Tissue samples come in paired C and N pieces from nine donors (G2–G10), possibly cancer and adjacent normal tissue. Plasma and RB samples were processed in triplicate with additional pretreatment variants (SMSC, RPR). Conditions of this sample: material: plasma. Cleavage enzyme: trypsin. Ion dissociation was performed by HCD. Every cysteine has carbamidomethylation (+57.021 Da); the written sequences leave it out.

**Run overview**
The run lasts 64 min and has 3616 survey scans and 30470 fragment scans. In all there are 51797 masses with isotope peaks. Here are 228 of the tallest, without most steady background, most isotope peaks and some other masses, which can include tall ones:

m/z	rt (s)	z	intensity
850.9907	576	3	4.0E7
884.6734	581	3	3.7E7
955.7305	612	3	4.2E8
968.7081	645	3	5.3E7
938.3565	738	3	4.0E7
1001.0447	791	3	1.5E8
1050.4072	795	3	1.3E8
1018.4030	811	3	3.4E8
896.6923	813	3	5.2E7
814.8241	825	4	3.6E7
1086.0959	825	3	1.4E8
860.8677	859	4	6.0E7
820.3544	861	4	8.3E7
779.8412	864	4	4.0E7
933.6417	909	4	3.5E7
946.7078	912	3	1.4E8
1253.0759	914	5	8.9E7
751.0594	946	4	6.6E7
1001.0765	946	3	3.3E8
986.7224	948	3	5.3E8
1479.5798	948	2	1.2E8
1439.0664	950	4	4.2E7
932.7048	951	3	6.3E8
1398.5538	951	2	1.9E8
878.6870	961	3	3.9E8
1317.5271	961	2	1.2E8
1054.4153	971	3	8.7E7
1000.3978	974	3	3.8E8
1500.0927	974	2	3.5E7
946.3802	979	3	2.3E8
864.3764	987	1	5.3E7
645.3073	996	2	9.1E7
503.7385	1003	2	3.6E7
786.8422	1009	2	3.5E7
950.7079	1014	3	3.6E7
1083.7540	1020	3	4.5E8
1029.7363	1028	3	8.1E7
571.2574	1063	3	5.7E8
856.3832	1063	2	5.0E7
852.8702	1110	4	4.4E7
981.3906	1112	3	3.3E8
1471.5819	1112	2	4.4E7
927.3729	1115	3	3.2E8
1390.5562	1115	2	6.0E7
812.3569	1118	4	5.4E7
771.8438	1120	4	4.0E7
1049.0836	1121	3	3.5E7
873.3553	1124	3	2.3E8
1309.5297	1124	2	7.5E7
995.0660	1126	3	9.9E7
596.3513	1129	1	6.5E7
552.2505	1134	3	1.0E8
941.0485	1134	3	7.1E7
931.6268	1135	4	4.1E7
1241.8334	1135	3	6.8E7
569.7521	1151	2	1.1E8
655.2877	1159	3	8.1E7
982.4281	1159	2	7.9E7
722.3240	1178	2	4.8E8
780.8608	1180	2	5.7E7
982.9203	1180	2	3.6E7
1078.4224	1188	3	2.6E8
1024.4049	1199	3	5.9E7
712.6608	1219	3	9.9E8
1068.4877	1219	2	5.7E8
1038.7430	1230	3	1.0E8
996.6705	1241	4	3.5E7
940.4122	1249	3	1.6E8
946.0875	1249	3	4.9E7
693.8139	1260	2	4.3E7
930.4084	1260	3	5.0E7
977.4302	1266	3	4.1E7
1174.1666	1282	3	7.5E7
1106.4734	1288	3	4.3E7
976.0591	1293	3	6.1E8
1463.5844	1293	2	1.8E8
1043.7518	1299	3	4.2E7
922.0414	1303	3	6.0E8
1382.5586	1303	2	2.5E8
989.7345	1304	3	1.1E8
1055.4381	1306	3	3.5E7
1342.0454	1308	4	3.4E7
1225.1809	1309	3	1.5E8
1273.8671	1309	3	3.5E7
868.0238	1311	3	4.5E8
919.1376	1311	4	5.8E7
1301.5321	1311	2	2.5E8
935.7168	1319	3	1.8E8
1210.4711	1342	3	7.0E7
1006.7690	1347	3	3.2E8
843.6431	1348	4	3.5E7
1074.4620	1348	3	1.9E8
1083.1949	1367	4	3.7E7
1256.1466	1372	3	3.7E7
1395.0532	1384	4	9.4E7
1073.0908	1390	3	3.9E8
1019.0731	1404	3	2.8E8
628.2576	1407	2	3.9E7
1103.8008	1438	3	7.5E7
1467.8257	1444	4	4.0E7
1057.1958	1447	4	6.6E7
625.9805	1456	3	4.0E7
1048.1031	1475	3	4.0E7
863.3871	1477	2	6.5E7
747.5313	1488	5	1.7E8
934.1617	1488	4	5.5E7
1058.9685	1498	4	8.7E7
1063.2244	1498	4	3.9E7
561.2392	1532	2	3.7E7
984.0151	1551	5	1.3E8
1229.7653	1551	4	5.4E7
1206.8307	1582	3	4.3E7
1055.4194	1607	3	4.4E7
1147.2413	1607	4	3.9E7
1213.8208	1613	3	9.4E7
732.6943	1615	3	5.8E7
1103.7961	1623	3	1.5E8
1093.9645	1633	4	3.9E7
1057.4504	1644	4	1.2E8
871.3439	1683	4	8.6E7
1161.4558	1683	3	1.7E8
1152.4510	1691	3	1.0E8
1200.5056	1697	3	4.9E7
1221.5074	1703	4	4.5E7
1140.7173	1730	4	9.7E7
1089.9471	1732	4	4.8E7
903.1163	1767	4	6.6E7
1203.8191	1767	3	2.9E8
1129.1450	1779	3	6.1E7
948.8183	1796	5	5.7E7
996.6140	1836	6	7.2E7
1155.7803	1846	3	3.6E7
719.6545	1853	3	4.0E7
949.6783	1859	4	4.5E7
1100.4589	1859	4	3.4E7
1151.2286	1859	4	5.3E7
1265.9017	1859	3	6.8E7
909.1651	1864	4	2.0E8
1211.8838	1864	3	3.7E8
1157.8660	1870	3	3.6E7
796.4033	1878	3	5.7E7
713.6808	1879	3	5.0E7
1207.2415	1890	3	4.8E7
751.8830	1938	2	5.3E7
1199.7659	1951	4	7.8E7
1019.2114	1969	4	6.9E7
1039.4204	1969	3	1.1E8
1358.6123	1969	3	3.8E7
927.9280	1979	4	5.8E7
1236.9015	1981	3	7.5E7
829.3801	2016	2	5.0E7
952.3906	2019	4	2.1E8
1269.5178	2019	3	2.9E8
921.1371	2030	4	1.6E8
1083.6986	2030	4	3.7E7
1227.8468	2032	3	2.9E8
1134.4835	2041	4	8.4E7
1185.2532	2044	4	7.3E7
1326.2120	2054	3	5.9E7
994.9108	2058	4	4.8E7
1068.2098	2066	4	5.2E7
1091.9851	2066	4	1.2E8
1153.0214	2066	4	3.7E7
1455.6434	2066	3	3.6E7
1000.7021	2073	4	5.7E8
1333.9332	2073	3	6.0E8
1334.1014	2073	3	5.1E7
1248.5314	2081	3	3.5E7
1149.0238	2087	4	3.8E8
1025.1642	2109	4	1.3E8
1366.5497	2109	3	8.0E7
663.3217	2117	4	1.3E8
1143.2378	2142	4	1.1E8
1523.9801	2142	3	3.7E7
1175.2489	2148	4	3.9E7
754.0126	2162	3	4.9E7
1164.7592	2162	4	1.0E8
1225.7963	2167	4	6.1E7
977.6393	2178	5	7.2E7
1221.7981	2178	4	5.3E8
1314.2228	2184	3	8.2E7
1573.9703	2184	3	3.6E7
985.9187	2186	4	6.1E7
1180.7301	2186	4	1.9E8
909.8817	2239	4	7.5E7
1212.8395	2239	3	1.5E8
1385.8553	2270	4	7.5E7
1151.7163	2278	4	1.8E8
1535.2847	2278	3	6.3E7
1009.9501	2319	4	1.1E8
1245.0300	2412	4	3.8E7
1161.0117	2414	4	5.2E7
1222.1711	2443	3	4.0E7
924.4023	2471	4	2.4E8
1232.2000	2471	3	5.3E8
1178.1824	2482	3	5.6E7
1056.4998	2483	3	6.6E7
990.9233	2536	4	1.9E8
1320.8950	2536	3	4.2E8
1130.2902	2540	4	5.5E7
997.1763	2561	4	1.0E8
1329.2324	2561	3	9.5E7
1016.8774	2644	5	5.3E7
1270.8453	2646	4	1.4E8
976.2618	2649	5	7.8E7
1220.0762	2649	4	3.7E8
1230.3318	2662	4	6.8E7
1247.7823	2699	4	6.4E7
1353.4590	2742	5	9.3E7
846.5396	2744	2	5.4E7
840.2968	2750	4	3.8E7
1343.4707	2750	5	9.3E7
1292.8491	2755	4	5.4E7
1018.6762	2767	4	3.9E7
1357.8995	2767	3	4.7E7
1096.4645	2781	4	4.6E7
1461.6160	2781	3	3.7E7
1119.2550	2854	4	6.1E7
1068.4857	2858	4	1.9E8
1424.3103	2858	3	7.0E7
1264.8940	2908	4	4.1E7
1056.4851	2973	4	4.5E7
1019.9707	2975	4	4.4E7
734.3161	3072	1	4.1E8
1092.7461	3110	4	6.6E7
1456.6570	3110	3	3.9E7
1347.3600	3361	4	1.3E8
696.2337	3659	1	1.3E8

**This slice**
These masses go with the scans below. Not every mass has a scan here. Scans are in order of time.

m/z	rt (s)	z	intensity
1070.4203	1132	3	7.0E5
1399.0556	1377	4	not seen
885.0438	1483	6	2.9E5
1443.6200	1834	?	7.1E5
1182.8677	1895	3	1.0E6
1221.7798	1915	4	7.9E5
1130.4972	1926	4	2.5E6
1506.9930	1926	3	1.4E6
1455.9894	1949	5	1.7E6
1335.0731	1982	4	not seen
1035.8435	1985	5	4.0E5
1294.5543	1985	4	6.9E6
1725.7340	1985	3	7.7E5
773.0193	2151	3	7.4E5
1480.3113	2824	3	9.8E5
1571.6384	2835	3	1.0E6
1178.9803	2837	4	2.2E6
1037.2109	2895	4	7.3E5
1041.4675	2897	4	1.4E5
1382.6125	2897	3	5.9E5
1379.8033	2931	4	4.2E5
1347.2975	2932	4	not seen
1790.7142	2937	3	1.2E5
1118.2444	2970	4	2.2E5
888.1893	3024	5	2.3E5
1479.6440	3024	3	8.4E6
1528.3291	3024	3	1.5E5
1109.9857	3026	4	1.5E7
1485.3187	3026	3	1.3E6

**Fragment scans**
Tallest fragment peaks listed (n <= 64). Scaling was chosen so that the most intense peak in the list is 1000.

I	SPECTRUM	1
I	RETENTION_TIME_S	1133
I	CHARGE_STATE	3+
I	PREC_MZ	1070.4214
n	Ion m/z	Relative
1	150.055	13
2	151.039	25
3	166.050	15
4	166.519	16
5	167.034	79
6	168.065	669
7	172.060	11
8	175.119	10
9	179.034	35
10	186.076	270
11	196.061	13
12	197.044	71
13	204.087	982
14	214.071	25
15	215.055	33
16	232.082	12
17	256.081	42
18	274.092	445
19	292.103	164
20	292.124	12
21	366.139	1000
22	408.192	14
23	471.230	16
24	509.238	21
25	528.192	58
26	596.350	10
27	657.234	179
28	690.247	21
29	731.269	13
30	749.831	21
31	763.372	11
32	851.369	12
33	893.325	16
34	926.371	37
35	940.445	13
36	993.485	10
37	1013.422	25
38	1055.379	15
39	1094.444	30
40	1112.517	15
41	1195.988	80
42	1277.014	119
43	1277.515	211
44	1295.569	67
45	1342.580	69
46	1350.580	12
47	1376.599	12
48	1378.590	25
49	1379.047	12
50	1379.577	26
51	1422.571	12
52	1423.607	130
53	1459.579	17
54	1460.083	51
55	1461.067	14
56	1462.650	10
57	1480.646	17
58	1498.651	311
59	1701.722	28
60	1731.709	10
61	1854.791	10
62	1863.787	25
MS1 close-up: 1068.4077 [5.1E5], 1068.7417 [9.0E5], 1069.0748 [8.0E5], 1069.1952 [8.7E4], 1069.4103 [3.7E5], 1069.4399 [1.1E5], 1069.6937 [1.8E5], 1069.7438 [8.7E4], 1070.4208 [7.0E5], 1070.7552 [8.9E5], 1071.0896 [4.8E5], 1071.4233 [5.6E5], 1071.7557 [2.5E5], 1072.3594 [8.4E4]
Assignment: GVN(HexNAc4Hex5NeuAc1)VCQETCTK
Confidence in the match: very likely, 90%
Marked peaks: 168.07 is ox HexNAc-2H2O, 186.08 is ox HexNAc-H2O, 204.09 is ox HexNAc, 274.09 is ox NeuAc-H2O, 292.10 is ox NeuAc, 366.14 is ox HexHexNAc, 408.19 is y3, 509.24 is y4, 528.19 is ox Hex2HexNAc, 657.23 is ox HexHexNAcNeuAc, 749.83 is Y1(2+), 851.37 is Y2(2+), 926.37 is y7, 1013.42 is Y4(2+), 1094.44 is Y5(2+), 1295.57 is Y0, 1498.65 is Y1, 1701.72 is Y2, 1863.79 is Y3

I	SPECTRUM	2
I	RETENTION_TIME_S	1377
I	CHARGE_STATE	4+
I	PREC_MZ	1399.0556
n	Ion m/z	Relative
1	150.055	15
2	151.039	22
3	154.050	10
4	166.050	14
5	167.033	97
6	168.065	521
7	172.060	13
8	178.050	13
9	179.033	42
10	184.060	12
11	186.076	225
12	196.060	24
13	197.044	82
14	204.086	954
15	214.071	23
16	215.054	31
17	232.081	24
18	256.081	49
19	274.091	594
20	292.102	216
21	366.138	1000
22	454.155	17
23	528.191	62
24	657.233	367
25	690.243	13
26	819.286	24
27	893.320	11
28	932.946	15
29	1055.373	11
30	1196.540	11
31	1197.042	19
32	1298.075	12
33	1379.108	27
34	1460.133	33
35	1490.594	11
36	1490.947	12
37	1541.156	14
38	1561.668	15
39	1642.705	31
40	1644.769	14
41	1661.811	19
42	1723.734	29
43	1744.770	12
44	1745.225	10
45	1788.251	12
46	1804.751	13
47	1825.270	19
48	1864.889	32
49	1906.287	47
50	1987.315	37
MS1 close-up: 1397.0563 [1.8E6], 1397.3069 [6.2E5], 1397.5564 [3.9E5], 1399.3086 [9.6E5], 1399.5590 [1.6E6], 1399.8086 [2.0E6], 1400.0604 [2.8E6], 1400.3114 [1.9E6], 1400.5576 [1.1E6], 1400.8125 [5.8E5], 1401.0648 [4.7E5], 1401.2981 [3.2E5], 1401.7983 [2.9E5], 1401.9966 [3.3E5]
Assignment: unidentified

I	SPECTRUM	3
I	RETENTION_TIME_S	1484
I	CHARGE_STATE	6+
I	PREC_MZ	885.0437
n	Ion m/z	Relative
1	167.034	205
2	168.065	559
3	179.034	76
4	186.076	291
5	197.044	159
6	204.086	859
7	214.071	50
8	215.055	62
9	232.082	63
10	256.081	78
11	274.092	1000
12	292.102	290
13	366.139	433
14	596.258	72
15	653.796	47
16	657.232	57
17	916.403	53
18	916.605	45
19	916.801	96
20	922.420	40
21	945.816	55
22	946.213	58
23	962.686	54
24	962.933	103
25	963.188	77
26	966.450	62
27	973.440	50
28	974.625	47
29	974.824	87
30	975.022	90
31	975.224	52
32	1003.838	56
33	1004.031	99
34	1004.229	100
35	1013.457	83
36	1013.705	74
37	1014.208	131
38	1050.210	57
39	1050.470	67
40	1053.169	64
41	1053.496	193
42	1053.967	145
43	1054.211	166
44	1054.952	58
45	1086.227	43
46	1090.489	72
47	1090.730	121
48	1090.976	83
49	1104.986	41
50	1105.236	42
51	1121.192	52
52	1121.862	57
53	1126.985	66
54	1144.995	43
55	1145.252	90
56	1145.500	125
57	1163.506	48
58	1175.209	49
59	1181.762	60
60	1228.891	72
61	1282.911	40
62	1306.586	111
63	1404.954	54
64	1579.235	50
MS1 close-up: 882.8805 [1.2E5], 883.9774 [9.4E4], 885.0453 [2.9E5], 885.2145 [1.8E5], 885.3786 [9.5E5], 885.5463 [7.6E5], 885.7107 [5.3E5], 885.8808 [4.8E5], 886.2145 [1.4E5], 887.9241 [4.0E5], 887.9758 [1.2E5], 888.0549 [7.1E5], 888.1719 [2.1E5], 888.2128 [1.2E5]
Assignment: no confident match

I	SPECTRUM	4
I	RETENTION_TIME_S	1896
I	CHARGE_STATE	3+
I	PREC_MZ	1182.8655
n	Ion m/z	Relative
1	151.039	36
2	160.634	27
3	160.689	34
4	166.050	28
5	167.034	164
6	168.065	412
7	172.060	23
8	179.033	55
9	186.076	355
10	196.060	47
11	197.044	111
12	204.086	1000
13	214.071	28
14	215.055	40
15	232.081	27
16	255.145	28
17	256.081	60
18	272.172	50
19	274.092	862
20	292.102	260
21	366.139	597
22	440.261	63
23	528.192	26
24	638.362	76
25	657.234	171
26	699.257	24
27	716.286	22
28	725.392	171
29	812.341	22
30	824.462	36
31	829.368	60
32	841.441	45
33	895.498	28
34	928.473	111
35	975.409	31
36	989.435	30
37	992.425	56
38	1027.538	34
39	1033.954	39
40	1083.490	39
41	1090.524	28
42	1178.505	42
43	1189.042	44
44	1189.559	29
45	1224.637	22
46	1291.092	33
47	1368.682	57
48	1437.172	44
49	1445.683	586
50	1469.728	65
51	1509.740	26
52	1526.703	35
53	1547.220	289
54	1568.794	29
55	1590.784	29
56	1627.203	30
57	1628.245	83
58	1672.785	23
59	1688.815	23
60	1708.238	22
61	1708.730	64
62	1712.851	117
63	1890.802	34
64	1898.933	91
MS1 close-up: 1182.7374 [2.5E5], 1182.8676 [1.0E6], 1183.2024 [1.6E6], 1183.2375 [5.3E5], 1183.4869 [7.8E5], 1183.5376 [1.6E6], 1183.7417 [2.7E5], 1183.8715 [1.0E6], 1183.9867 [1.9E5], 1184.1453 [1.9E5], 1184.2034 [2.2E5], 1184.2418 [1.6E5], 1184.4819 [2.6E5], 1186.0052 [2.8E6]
Assignment: NLMAM(ox)AQETGDNLY(ph)WGSVTGSQSNAVSPTPAPR
Confidence in the match: toss-up, 40%
Alternative assignments: NLM(ox)AMAQETGDNLY(ph)WGSVTGSQSNAVSPTPAPR - toss-up, 40%; NLM(ox)AMAQET(ph)GDNLYWGSVTGSQSNAVSPTPAPR - long shot, 5%
Positional isomers that this scan does not fully resolve.
Marked peaks for the leading candidate: 255.15 is y2-17, 272.17 is y2, 440.26 is y4, 638.36 is y6, 725.39 is y7, 824.46 is y8, 895.50 is y9, 1224.64 is y12, 1368.68 is y14, 1469.73 is y15, 1568.79 is y16, 1708.24 is y32-17(2+), 1708.73 is y32-17(2+)+i, 1712.85 is y18, 1898.93 is y19

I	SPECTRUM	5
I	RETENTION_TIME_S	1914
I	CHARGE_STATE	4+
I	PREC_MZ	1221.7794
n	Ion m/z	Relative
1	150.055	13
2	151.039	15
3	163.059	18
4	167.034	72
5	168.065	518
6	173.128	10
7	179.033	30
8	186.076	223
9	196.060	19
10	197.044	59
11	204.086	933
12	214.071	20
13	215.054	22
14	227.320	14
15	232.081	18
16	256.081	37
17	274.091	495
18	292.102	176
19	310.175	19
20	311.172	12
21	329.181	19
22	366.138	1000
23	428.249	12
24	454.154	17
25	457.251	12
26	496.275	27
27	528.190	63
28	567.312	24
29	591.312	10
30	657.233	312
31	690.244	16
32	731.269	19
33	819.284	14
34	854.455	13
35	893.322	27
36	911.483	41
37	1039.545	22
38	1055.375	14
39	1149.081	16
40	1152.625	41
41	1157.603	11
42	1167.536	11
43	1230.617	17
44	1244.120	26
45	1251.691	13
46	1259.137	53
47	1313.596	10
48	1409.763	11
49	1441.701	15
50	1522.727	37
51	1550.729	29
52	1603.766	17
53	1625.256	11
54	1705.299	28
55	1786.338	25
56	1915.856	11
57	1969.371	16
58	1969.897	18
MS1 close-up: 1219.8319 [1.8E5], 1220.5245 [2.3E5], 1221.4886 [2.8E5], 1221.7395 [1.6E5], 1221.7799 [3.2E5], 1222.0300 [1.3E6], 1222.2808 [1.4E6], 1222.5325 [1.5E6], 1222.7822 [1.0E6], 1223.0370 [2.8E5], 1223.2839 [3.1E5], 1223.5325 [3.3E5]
Assignment: VTQVYAEN(HexNAc5Hex6NeuAc2)GTVLQGSTVASVYK
Confidence in the match: very likely, 90%
Marked peaks: 168.07 is ox HexNAc-2H2O, 173.13 is a2, 186.08 is ox HexNAc-H2O, 204.09 is ox HexNAc, 274.09 is ox NeuAc-H2O, 292.10 is ox NeuAc, 310.18 is y2, 311.17 is b3-18, 329.18 is b3, 366.14 is ox HexHexNAc, 428.25 is b4, 496.28 is y4, 528.19 is ox Hex2HexNAc, 567.31 is y5, 591.31 is b5, 657.23 is ox HexHexNAcNeuAc, 854.46 is y8, 911.48 is y9, 1039.55 is y10, 1152.63 is y11, 1157.60 is Y0(2+), 1251.69 is y12, 1259.14 is Y1(2+), 1409.76 is y14, 1441.70 is Y3(2+), 1522.73 is Y4(2+), 1603.77 is Y5(2+)

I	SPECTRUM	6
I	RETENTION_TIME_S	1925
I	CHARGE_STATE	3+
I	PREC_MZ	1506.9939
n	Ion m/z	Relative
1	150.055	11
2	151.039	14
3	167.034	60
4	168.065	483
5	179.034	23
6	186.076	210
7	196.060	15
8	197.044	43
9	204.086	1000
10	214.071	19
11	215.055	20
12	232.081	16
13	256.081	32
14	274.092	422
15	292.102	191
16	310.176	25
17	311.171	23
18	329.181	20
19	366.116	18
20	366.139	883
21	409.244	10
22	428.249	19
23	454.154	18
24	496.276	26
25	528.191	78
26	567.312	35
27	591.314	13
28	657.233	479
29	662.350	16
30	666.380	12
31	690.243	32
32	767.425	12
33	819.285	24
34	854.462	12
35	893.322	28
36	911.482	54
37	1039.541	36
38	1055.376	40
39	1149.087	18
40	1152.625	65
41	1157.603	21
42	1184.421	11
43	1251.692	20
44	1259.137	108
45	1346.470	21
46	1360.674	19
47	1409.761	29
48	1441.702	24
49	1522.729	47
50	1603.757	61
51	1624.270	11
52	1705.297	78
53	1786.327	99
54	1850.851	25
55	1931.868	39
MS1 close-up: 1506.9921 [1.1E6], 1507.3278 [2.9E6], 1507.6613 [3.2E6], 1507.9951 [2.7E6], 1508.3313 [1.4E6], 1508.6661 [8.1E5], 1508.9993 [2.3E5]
Assignment: VTQVYAEN(HexNAc4Hex5NeuAc2)GTVLQGSTVASVYK
Confidence in the match: very likely, 90%
Marked peaks: 168.07 is ox HexNAc-2H2O, 186.08 is ox HexNAc-H2O, 204.09 is ox HexNAc, 274.09 is ox NeuAc-H2O, 292.10 is ox NeuAc, 310.18 is y2, 311.17 is b3-18, 329.18 is b3, 366.14 is ox HexHexNAc, 409.24 is y3, 428.25 is b4, 496.28 is y4, 528.19 is ox Hex2HexNAc, 567.31 is y5, 591.31 is b5, 657.23 is ox HexHexNAcNeuAc, 662.35 is b6, 666.38 is y6, 767.43 is y7, 854.46 is y8, 911.48 is y9, 1039.54 is y10, 1152.63 is y11, 1157.60 is Y0(2+), 1251.69 is y12, 1259.14 is Y1(2+), 1360.67 is Y2(2+), 1409.76 is y14, 1441.70 is Y3(2+), 1522.73 is Y4(2+), 1603.76 is Y5(2+)

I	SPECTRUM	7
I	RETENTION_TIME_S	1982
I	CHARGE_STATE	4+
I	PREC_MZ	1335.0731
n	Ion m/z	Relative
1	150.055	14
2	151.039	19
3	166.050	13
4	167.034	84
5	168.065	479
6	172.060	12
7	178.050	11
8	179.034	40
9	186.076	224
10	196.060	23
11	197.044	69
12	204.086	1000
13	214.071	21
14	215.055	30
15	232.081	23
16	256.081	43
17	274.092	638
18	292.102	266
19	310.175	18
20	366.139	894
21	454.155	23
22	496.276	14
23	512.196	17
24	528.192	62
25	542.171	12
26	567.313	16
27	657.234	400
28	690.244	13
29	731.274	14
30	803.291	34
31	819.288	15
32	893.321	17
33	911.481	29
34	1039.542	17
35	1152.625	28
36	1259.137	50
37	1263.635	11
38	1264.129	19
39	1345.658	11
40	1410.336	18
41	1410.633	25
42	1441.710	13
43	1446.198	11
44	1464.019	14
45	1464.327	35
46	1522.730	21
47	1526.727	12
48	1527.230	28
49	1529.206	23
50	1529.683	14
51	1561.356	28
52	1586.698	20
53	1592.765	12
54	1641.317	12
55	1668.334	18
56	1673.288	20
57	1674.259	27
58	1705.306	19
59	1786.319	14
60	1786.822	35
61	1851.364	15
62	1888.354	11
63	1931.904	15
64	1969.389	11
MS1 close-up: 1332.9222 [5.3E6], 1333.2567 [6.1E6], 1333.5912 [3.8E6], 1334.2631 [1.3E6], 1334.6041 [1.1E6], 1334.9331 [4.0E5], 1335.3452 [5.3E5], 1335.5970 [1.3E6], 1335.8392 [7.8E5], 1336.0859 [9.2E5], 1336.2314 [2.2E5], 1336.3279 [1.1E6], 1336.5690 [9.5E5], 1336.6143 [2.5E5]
Assignment: VTQVYAENGTVLQGSTVASVYK, glycosylated (about 3023 Da of glycan, composition uncertain)
Confidence in the match: very likely, 90%
Marked peaks: 168.07 is ox HexNAc-2H2O, 186.08 is ox HexNAc-H2O, 204.09 is ox HexNAc, 274.09 is ox NeuAc-H2O, 292.10 is ox NeuAc, 310.18 is y2, 366.14 is ox HexHexNAc, 496.28 is y4, 528.19 is ox Hex2HexNAc, 567.31 is y5, 657.23 is ox HexHexNAcNeuAc, 911.48 is y9, 1039.54 is y10, 1152.63 is y11, 1259.14 is Y1(2+), 1441.71 is Y3(2+), 1522.73 is Y4(2+)

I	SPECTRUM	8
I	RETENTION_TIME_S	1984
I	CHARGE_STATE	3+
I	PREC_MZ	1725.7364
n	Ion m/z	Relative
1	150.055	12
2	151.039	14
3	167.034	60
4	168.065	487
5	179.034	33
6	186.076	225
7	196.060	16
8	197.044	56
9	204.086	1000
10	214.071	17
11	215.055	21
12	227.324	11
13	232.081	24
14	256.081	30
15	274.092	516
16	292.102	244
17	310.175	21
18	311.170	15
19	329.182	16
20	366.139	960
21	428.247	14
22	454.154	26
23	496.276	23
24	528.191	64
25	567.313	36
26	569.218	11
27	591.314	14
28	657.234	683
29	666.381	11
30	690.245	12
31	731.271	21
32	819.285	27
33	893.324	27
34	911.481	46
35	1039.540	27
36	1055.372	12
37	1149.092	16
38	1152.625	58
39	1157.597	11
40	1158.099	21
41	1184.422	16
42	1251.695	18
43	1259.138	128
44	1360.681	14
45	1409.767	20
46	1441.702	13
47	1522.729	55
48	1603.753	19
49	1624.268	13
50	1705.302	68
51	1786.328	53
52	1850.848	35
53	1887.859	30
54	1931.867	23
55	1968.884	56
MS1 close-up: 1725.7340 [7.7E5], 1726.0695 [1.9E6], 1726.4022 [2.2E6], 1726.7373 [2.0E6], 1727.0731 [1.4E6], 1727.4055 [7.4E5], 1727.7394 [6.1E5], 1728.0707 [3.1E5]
Assignment: VTQVYAEN(HexNAc5Hex6NeuAc3)GTVLQGSTVASVYK
Confidence in the match: very likely, 90%
Marked peaks: 168.07 is ox HexNAc-2H2O, 186.08 is ox HexNAc-H2O, 204.09 is ox HexNAc, 274.09 is ox NeuAc-H2O, 292.10 is ox NeuAc, 310.18 is y2, 311.17 is b3-18, 329.18 is b3, 366.14 is ox HexHexNAc, 428.25 is b4, 496.28 is y4, 528.19 is ox Hex2HexNAc, 567.31 is y5, 591.31 is b5, 657.23 is ox HexHexNAcNeuAc, 666.38 is y6, 911.48 is y9, 1039.54 is y10, 1152.63 is y11, 1157.60 is Y0(2+), 1158.10 is Y0(2+)+i, 1251.70 is y12, 1259.14 is Y1(2+), 1360.68 is Y2(2+), 1409.77 is y14, 1441.70 is Y3(2+), 1522.73 is Y4(2+), 1603.75 is Y5(2+)

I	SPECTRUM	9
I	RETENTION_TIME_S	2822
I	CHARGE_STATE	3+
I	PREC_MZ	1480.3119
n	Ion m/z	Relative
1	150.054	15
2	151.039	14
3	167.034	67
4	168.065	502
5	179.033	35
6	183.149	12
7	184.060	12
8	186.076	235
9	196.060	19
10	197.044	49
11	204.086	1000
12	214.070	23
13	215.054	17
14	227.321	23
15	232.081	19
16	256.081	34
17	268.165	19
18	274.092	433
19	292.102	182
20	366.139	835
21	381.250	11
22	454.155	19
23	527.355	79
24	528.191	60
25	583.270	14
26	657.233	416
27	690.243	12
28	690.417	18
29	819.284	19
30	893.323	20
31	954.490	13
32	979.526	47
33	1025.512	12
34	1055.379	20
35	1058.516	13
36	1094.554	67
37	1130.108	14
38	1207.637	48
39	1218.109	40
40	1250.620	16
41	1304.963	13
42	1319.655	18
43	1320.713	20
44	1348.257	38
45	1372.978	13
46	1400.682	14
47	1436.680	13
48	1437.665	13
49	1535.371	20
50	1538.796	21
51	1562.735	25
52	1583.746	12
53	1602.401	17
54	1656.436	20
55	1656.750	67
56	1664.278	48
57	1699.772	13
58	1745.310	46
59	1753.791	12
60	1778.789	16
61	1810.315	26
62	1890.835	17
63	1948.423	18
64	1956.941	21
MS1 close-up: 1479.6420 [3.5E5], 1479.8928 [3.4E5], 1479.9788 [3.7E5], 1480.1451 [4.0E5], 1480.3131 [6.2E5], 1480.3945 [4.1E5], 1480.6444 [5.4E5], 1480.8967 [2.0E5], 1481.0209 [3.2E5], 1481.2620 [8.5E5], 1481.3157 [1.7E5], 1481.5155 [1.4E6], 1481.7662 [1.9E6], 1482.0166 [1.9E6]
Assignment: AFITN(HexNAc4Hex5NeuAc2)FSMIIDGMTYPGIIK picked at isotope +2
Confidence in the match: very likely, 90%
Marked peaks: 168.07 is ox HexNAc-2H2O, 186.08 is ox HexNAc-H2O, 204.09 is ox HexNAc, 268.17 is internal PGI, 274.09 is ox NeuAc-H2O, 292.10 is ox NeuAc, 366.14 is ox HexHexNAc, 381.25 is internal PGII, 527.36 is y5, 528.19 is ox Hex2HexNAc, 657.23 is ox HexHexNAcNeuAc, 690.42 is y6, 979.53 is y9, 1025.51 is b9, 1094.55 is y10, 1207.64 is y11, 1218.11 is Y1(2+), 1319.66 is Y2(2+), 1320.71 is y12, 1400.68 is Y3(2+), 1538.80 is y14, 1562.74 is Y5(2+)

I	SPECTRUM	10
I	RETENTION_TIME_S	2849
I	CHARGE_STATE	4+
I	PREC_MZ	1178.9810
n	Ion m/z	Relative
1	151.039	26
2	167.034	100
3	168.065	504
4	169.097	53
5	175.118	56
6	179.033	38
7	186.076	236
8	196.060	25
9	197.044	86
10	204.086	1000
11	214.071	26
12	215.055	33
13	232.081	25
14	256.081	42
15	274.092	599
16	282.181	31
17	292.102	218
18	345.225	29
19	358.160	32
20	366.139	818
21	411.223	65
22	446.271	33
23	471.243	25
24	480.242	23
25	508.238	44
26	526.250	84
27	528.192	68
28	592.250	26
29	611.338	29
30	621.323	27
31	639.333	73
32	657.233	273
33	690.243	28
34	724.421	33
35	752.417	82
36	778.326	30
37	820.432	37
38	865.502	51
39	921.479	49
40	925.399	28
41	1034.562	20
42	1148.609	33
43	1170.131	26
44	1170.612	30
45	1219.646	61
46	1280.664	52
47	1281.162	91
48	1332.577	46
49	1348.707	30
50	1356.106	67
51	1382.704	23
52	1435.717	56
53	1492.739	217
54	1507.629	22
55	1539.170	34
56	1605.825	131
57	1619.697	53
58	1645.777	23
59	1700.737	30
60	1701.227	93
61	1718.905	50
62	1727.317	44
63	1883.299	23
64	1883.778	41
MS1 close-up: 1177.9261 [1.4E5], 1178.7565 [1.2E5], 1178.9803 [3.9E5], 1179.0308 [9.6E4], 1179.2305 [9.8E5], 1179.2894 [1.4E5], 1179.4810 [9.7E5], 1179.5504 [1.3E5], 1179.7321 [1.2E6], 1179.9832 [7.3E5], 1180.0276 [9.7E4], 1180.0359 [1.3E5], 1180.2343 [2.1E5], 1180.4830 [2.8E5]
Assignment: QLEEFLN(HexNAc4Hex5NeuAc2)QSSPFYFWMNGDR
Confidence in the match: very likely, 90%
Marked peaks: 168.07 is ox HexNAc-2H2O, 175.12 is y1, 186.08 is ox HexNAc-H2O, 204.09 is ox HexNAc, 274.09 is ox NeuAc-H2O, 292.10 is ox NeuAc, 366.14 is ox HexHexNAc, 528.19 is ox Hex2HexNAc, 592.25 is y5, 657.23 is ox HexHexNAcNeuAc, 778.33 is y6, 925.40 is y7, 1332.58 is y10, 1356.11 is Y1(2+), 1619.70 is Y4(2+), 1700.74 is Y5(2+), 1701.23 is Y5(2+)+i

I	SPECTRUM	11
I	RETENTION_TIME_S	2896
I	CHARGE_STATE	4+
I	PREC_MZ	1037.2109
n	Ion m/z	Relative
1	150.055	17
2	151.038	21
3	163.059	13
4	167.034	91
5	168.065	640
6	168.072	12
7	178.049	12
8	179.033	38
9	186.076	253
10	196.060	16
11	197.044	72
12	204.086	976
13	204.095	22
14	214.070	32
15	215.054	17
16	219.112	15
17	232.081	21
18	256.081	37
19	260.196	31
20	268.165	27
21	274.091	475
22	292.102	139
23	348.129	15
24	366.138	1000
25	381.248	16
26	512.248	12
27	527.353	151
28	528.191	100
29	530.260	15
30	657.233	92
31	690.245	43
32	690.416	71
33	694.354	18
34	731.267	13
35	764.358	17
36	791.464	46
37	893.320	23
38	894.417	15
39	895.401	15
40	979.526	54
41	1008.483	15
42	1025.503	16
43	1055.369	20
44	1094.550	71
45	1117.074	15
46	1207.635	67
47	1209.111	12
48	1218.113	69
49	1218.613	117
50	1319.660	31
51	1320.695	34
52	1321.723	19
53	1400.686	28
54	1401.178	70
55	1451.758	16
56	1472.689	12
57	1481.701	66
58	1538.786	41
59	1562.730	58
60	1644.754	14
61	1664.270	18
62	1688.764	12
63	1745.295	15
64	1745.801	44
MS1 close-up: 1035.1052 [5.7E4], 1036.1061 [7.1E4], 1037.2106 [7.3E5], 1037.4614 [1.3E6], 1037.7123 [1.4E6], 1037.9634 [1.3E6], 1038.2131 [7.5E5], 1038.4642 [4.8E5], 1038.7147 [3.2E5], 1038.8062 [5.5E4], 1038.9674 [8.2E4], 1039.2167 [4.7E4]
Assignment: AFITN(HexNAc4Hex5NeuAc1)FSMIIDGMTYPGIIK
Confidence in the match: very likely, 90%
Marked peaks: 168.07 is ox HexNAc-2H2O, 186.08 is ox HexNAc-H2O, 204.09 is ox HexNAc, 219.11 is b2, 260.20 is y2, 268.17 is internal PGI, 274.09 is ox NeuAc-H2O, 292.10 is ox NeuAc, 366.14 is ox HexHexNAc, 381.25 is internal PGII, 527.35 is y5, 528.19 is ox Hex2HexNAc, 530.26 is b5-17, 657.23 is ox HexHexNAcNeuAc, 690.42 is y6, 694.35 is b6, 764.36 is b7-17, 791.46 is y7, 894.42 is b8-18, 895.40 is b8-17, 979.53 is y9, 1008.48 is b9-17, 1025.50 is b9, 1094.55 is y10, 1207.64 is y11, 1218.11 is Y1(2+), 1218.61 is Y1(2+)+i, 1319.66 is Y2(2+), 1400.69 is Y3(2+), 1401.18 is Y3(2+)+i, 1451.76 is y13, 1481.70 is Y4(2+), 1538.79 is y14, 1562.73 is Y5(2+), 1688.76 is b15-17

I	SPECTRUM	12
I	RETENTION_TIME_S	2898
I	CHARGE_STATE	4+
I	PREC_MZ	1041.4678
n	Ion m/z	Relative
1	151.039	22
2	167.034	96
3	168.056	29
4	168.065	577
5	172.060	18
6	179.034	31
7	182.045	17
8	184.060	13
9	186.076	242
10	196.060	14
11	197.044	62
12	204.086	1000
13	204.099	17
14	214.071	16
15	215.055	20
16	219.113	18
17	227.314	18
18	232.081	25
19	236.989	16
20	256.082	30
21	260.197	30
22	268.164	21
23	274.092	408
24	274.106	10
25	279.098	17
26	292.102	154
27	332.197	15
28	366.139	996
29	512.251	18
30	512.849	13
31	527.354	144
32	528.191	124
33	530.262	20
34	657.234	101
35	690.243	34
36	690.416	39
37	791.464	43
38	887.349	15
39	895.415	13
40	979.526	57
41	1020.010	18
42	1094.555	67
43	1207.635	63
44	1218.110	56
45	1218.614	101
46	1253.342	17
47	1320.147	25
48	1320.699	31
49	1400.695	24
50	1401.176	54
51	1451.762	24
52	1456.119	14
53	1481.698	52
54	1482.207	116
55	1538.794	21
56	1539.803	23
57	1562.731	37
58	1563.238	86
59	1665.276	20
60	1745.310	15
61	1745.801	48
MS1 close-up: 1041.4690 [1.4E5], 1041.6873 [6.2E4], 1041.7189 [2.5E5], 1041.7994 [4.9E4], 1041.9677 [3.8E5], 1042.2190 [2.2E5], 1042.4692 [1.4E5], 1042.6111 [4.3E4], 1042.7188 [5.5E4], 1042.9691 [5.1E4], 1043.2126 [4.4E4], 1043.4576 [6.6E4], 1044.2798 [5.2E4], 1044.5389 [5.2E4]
Assignment: AFITNFSMIIDGMTYPGIIK plus an N-glycan near 1931 Da; its composition is open
Confidence in the match: very likely, 90%
Marked peaks: 168.07 is ox HexNAc-2H2O, 186.08 is ox HexNAc-H2O, 204.09 is ox HexNAc, 219.11 is b2, 260.20 is y2, 268.16 is internal PGI, 332.20 is b3, 366.14 is ox HexHexNAc, 527.35 is y5, 528.19 is ox Hex2HexNAc, 530.26 is b5-17, 690.42 is y6, 791.46 is y7, 979.53 is y9, 1094.56 is y10, 1207.64 is y11, 1218.11 is Y1(2+), 1218.61 is Y1(2+)+i, 1451.76 is y13, 1481.70 is Y4(2+), 1482.21 is Y4(2+)+i, 1538.79 is y14, 1539.80 is y14+i, 1562.73 is Y5(2+), 1563.24 is Y5(2+)+i

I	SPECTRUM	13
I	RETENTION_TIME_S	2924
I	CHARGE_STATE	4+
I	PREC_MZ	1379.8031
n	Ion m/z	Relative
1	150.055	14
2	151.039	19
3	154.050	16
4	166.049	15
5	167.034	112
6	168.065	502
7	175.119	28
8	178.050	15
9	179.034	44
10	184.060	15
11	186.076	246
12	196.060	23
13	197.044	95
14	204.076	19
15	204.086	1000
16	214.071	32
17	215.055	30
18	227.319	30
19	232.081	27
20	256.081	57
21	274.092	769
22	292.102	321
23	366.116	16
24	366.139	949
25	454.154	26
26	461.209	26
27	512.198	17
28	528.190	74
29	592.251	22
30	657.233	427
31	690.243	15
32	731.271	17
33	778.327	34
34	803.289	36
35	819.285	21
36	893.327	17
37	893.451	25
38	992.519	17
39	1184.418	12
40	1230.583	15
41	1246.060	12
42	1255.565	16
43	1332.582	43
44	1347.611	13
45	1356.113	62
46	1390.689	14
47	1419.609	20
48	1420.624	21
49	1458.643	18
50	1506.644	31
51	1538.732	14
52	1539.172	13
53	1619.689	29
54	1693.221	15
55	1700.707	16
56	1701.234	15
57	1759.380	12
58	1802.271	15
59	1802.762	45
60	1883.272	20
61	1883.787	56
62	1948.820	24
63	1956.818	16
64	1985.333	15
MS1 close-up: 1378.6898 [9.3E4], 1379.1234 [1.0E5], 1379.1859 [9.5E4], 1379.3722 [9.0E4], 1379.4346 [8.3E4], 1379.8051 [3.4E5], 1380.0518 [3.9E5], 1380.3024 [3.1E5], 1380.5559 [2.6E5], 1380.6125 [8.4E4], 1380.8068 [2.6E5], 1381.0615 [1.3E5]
Assignment: QLEEFLN(HexNAc5Hex6Fuc1NeuAc3)QSSPFYFWMNGDR picked at isotope +1
Confidence in the match: very likely, 90%
Marked peaks: 168.07 is ox HexNAc-2H2O, 175.12 is y1, 186.08 is ox HexNAc-H2O, 204.09 is ox HexNAc, 274.09 is ox NeuAc-H2O, 292.10 is ox NeuAc, 366.14 is ox HexHexNAc, 461.21 is y4, 512.20 is ox HexHexNAcFuc, 528.19 is ox Hex2HexNAc, 592.25 is y5, 657.23 is ox HexHexNAcNeuAc, 778.33 is y6, 1332.58 is y10, 1356.11 is Y1(2+), 1419.61 is y11, 1420.62 is y11+i, 1506.64 is y12, 1619.69 is Y4(2+)

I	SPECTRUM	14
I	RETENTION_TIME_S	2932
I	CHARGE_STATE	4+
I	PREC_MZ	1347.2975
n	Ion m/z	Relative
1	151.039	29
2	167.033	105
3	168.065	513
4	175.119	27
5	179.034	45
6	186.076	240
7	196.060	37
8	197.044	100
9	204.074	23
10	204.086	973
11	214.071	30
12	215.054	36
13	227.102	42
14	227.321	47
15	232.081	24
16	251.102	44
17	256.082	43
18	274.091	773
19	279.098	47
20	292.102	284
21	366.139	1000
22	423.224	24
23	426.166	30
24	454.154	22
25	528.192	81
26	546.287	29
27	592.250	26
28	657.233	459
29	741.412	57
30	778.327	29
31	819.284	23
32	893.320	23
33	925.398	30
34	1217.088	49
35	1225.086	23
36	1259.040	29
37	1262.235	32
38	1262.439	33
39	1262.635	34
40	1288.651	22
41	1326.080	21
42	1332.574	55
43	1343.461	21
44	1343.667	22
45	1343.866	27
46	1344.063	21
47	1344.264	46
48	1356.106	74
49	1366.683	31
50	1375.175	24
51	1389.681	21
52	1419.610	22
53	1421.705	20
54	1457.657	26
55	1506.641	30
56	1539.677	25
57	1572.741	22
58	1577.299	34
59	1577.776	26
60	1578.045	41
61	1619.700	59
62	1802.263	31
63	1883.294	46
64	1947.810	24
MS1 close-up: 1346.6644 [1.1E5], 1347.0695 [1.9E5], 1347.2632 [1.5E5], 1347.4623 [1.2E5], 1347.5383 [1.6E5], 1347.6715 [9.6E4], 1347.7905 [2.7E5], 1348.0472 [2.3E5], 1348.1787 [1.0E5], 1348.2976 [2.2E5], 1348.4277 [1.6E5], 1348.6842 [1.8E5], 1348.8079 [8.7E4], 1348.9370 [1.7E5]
Assignment: QLEEFLNQSSPFYFWMNGDR carrying about 2878 Da of N-glycan of unsettled composition
Confidence in the match: very likely, 90%
Marked peaks: 168.07 is ox HexNAc-2H2O, 175.12 is y1, 186.08 is ox HexNAc-H2O, 204.09 is ox HexNAc, 274.09 is ox NeuAc-H2O, 292.10 is ox NeuAc, 366.14 is ox HexHexNAc, 528.19 is ox Hex2HexNAc, 592.25 is y5, 657.23 is ox HexHexNAcNeuAc, 778.33 is y6, 925.40 is y7, 1332.57 is y10, 1356.11 is Y1(2+), 1419.61 is y11, 1457.66 is Y2(2+), 1506.64 is y12, 1619.70 is Y4(2+)

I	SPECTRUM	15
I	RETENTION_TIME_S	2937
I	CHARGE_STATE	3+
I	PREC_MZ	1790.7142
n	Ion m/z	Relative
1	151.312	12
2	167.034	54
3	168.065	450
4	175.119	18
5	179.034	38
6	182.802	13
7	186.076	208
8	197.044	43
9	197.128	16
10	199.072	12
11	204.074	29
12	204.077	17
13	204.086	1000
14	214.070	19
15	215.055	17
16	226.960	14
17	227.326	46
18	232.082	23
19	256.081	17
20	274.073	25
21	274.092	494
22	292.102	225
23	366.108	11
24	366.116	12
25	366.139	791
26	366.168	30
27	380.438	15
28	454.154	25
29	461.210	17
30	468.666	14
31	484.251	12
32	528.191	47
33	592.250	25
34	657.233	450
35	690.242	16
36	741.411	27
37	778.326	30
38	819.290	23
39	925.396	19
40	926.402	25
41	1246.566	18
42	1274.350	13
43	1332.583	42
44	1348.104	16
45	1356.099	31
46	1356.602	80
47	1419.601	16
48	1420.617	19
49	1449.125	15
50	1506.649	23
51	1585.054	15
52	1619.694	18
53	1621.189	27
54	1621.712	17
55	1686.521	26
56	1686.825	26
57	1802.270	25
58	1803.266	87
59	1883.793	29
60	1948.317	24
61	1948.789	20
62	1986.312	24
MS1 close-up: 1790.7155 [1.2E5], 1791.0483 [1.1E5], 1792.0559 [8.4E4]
Assignment: QLEEFLN(HexNAc5Hex6NeuAc3)QSSPFYFWMNGDR picked at isotope +1
Confidence in the match: very likely, 90%
Marked peaks: 168.07 is ox HexNAc-2H2O, 175.12 is y1, 186.08 is ox HexNAc-H2O, 204.09 is ox HexNAc, 274.09 is ox NeuAc-H2O, 292.10 is ox NeuAc, 366.14 is ox HexHexNAc, 461.21 is y4, 528.19 is ox Hex2HexNAc, 592.25 is y5, 657.23 is ox HexHexNAcNeuAc, 778.33 is y6, 925.40 is y7, 926.40 is y7+i, 1332.58 is y10, 1356.10 is Y1(2+), 1356.60 is Y1(2+)+i, 1419.60 is y11, 1506.65 is y12, 1619.69 is Y4(2+)

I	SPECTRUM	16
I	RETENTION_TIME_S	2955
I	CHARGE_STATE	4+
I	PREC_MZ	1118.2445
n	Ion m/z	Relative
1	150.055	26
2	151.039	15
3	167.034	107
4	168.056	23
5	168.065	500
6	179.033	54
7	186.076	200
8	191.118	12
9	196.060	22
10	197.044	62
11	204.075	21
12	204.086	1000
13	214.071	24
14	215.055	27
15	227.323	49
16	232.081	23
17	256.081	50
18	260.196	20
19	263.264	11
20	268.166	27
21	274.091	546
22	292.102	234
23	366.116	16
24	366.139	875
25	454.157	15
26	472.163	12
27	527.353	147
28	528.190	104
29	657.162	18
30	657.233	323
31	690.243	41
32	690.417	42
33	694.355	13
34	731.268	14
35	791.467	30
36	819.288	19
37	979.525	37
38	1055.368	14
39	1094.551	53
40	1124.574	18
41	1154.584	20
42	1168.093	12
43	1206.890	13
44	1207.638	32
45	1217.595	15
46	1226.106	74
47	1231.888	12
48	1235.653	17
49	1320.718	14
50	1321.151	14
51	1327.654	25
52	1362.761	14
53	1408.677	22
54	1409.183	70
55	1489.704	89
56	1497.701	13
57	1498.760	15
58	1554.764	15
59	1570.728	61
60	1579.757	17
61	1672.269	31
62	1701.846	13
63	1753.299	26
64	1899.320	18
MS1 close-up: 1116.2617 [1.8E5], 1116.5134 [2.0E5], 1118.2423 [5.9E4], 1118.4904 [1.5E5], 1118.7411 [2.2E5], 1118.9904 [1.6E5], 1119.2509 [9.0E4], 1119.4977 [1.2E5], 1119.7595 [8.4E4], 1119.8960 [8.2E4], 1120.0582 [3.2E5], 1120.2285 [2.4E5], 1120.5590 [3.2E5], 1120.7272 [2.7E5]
Assignment: AFITNFSM(ox)IIDGMTYPGIIK plus an N-glycan near 2222 Da; its composition is open
Confidence in the match: very likely, 90%
Marked peaks: 168.07 is ox HexNAc-2H2O, 186.08 is ox HexNAc-H2O, 191.12 is a2, 204.09 is ox HexNAc, 260.20 is y2, 268.17 is internal PGI, 274.09 is ox NeuAc-H2O, 292.10 is ox NeuAc, 366.14 is ox HexHexNAc, 527.35 is y5, 528.19 is ox Hex2HexNAc, 657.23 is ox HexHexNAcNeuAc, 690.42 is y6, 694.36 is b6, 791.47 is y7, 979.53 is y9, 1094.55 is y10, 1124.57 is Y0(2+), 1154.58 is b10, 1207.64 is y11, 1226.11 is Y1(2+), 1320.72 is y12, 1327.65 is Y2(2+), 1408.68 is Y3(2+), 1409.18 is Y3(2+)+i, 1489.70 is Y4(2+), 1570.73 is Y5(2+), 1701.85 is y15

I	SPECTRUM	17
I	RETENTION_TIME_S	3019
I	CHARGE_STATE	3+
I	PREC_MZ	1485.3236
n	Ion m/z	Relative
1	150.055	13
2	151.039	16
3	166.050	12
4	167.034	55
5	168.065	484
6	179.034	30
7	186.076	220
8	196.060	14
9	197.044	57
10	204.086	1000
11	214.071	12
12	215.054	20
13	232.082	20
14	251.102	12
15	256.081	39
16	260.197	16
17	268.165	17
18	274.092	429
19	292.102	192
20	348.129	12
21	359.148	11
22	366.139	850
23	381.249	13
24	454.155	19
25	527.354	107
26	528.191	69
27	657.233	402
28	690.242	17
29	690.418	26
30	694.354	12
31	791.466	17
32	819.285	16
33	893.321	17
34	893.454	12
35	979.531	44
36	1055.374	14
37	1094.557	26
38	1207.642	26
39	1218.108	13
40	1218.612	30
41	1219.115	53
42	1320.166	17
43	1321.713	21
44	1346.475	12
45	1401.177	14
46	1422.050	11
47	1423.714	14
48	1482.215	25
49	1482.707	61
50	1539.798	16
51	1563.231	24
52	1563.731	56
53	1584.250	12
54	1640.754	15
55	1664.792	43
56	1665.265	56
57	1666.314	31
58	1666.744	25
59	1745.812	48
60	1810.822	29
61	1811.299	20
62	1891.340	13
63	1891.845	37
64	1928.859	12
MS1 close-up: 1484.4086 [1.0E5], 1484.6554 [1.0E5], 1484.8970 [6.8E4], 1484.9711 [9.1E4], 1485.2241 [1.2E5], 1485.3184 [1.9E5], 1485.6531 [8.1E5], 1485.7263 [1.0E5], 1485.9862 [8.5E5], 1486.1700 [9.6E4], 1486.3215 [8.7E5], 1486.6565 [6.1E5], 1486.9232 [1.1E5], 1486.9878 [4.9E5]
Assignment: unidentified

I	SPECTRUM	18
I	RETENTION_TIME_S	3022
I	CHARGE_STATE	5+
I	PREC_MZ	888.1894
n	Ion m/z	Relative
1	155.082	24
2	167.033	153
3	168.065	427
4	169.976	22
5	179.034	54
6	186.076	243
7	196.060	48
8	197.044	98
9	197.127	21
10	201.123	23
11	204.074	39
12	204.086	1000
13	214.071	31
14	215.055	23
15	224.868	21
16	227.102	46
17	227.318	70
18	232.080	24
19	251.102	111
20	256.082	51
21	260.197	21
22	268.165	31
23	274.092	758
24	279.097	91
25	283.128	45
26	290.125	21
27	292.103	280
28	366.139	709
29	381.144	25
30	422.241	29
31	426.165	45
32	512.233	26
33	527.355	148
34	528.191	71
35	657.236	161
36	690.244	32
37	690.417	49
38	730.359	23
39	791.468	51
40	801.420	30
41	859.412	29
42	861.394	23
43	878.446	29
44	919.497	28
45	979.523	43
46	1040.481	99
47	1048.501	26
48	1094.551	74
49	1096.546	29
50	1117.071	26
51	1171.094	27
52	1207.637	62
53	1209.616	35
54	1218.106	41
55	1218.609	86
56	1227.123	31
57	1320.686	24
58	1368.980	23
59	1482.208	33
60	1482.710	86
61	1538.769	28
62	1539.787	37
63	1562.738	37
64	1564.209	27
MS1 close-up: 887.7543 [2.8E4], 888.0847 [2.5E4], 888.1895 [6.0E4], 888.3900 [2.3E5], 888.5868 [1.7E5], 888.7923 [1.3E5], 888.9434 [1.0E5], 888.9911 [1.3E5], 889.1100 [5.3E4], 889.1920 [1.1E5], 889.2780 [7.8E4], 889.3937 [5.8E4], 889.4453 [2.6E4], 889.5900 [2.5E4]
Assignment: AFITN(HexNAc4Hex5NeuAc2)FSMIIDGMTYPGIIK
Confidence in the match: very likely, 90%
Marked peaks: 155.08 is internal PG, 168.07 is ox HexNAc-2H2O, 186.08 is ox HexNAc-H2O, 204.09 is ox HexNAc, 260.20 is y2, 268.17 is internal PGI, 274.09 is ox NeuAc-H2O, 292.10 is ox NeuAc, 366.14 is ox HexHexNAc, 527.36 is y5, 528.19 is ox Hex2HexNAc, 657.24 is ox HexHexNAcNeuAc, 690.42 is y6, 791.47 is y7, 979.52 is y9, 1094.55 is y10, 1207.64 is y11, 1218.11 is Y1(2+), 1218.61 is Y1(2+)+i, 1538.77 is y14, 1562.74 is Y5(2+)

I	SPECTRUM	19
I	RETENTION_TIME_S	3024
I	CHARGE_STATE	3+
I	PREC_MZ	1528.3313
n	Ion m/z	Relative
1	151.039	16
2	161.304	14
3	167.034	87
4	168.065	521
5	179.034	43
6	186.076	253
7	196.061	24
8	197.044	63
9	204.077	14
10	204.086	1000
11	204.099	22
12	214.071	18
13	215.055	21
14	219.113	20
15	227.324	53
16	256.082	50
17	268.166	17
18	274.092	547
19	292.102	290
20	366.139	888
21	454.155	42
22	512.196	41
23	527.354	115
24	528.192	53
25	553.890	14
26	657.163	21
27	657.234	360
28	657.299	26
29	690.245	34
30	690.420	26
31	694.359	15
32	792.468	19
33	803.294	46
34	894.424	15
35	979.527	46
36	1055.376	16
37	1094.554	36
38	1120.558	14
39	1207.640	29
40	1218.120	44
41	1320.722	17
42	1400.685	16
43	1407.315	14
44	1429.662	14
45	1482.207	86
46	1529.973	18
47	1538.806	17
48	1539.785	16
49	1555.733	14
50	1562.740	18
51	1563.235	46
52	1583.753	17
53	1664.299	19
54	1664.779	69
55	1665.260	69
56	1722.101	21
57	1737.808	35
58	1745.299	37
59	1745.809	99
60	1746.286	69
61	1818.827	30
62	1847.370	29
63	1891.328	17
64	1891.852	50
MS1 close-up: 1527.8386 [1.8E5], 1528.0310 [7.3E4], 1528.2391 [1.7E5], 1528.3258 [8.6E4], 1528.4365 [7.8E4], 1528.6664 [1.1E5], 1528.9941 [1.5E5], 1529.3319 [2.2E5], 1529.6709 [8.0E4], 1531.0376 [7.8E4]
Assignment: AFITN(HexNAc4Hex5Fuc1NeuAc2)FSMIIDGMTYPGIIK
Confidence in the match: very likely, 90%
Marked peaks: 168.07 is ox HexNAc-2H2O, 186.08 is ox HexNAc-H2O, 204.09 is ox HexNAc, 219.11 is b2, 268.17 is internal PGI, 274.09 is ox NeuAc-H2O, 292.10 is ox NeuAc, 366.14 is ox HexHexNAc, 512.20 is ox HexHexNAcFuc, 527.35 is y5, 528.19 is ox Hex2HexNAc, 657.23 is ox HexHexNAcNeuAc, 690.42 is y6, 694.36 is b6, 894.42 is b8-18, 979.53 is y9, 1094.55 is y10, 1207.64 is y11, 1218.12 is Y1(2+), 1320.72 is y12, 1400.69 is Y3(2+), 1538.81 is y14, 1562.74 is Y5(2+), 1563.24 is Y5(2+)+i

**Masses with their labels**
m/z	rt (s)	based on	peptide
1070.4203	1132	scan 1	GVN(HexNAc4Hex5NeuAc1)VCQETCTK
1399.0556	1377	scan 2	unknown
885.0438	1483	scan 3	unknown
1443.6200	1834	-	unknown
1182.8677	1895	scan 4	NLMAM(ox)AQETGDNLY(ph)WGSVTGSQSNAVSPTPAPR (site uncertain)
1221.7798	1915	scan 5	VTQVYAEN(HexNAc5Hex6NeuAc2)GTVLQGSTVASVYK
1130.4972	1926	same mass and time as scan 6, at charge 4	VTQVYAEN(HexNAc4Hex5NeuAc2)GTVLQGSTVASVYK
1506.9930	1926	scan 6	VTQVYAEN(HexNAc4Hex5NeuAc2)GTVLQGSTVASVYK
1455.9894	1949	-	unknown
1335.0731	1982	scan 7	VTQVYAENGTVLQGSTVASVYK, glycosylated (about 3023 Da of glycan, composition uncertain)
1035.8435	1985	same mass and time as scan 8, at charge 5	VTQVYAEN(HexNAc5Hex6NeuAc3)GTVLQGSTVASVYK
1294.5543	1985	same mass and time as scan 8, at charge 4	VTQVYAEN(HexNAc5Hex6NeuAc3)GTVLQGSTVASVYK
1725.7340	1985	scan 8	VTQVYAEN(HexNAc5Hex6NeuAc3)GTVLQGSTVASVYK
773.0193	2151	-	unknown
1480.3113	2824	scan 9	AFITN(HexNAc4Hex5NeuAc2)FSMIIDGMTYPGIIK picked at isotope +2
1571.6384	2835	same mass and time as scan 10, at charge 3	QLEEFLN(HexNAc4Hex5NeuAc2)QSSPFYFWMNGDR
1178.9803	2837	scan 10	QLEEFLN(HexNAc4Hex5NeuAc2)QSSPFYFWMNGDR
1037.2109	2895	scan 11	AFITN(HexNAc4Hex5NeuAc1)FSMIIDGMTYPGIIK
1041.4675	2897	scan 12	AFITNFSMIIDGMTYPGIIK carrying about 1931 Da of N-glycan of unsettled composition
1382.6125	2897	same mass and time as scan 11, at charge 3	AFITN(HexNAc4Hex5NeuAc1)FSMIIDGMTYPGIIK
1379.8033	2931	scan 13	QLEEFLN(HexNAc5Hex6Fuc1NeuAc3)QSSPFYFWMNGDR picked at isotope +1
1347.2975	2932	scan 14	QLEEFLNQSSPFYFWMNGDR with an N-glycan of about 2878 Da, composition not settled
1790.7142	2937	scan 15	QLEEFLN(HexNAc5Hex6NeuAc3)QSSPFYFWMNGDR picked at isotope +1
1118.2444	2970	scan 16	AFITNFSM(ox)IIDGMTYPGIIK, glycosylated (about 2222 Da of glycan, composition uncertain)
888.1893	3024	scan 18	AFITN(HexNAc4Hex5NeuAc2)FSMIIDGMTYPGIIK
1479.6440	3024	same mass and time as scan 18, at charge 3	AFITN(HexNAc4Hex5NeuAc2)FSMIIDGMTYPGIIK
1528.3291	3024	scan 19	AFITN(HexNAc4Hex5Fuc1NeuAc2)FSMIIDGMTYPGIIK
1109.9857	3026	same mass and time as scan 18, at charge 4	AFITN(HexNAc4Hex5NeuAc2)FSMIIDGMTYPGIIK
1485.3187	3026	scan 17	unknown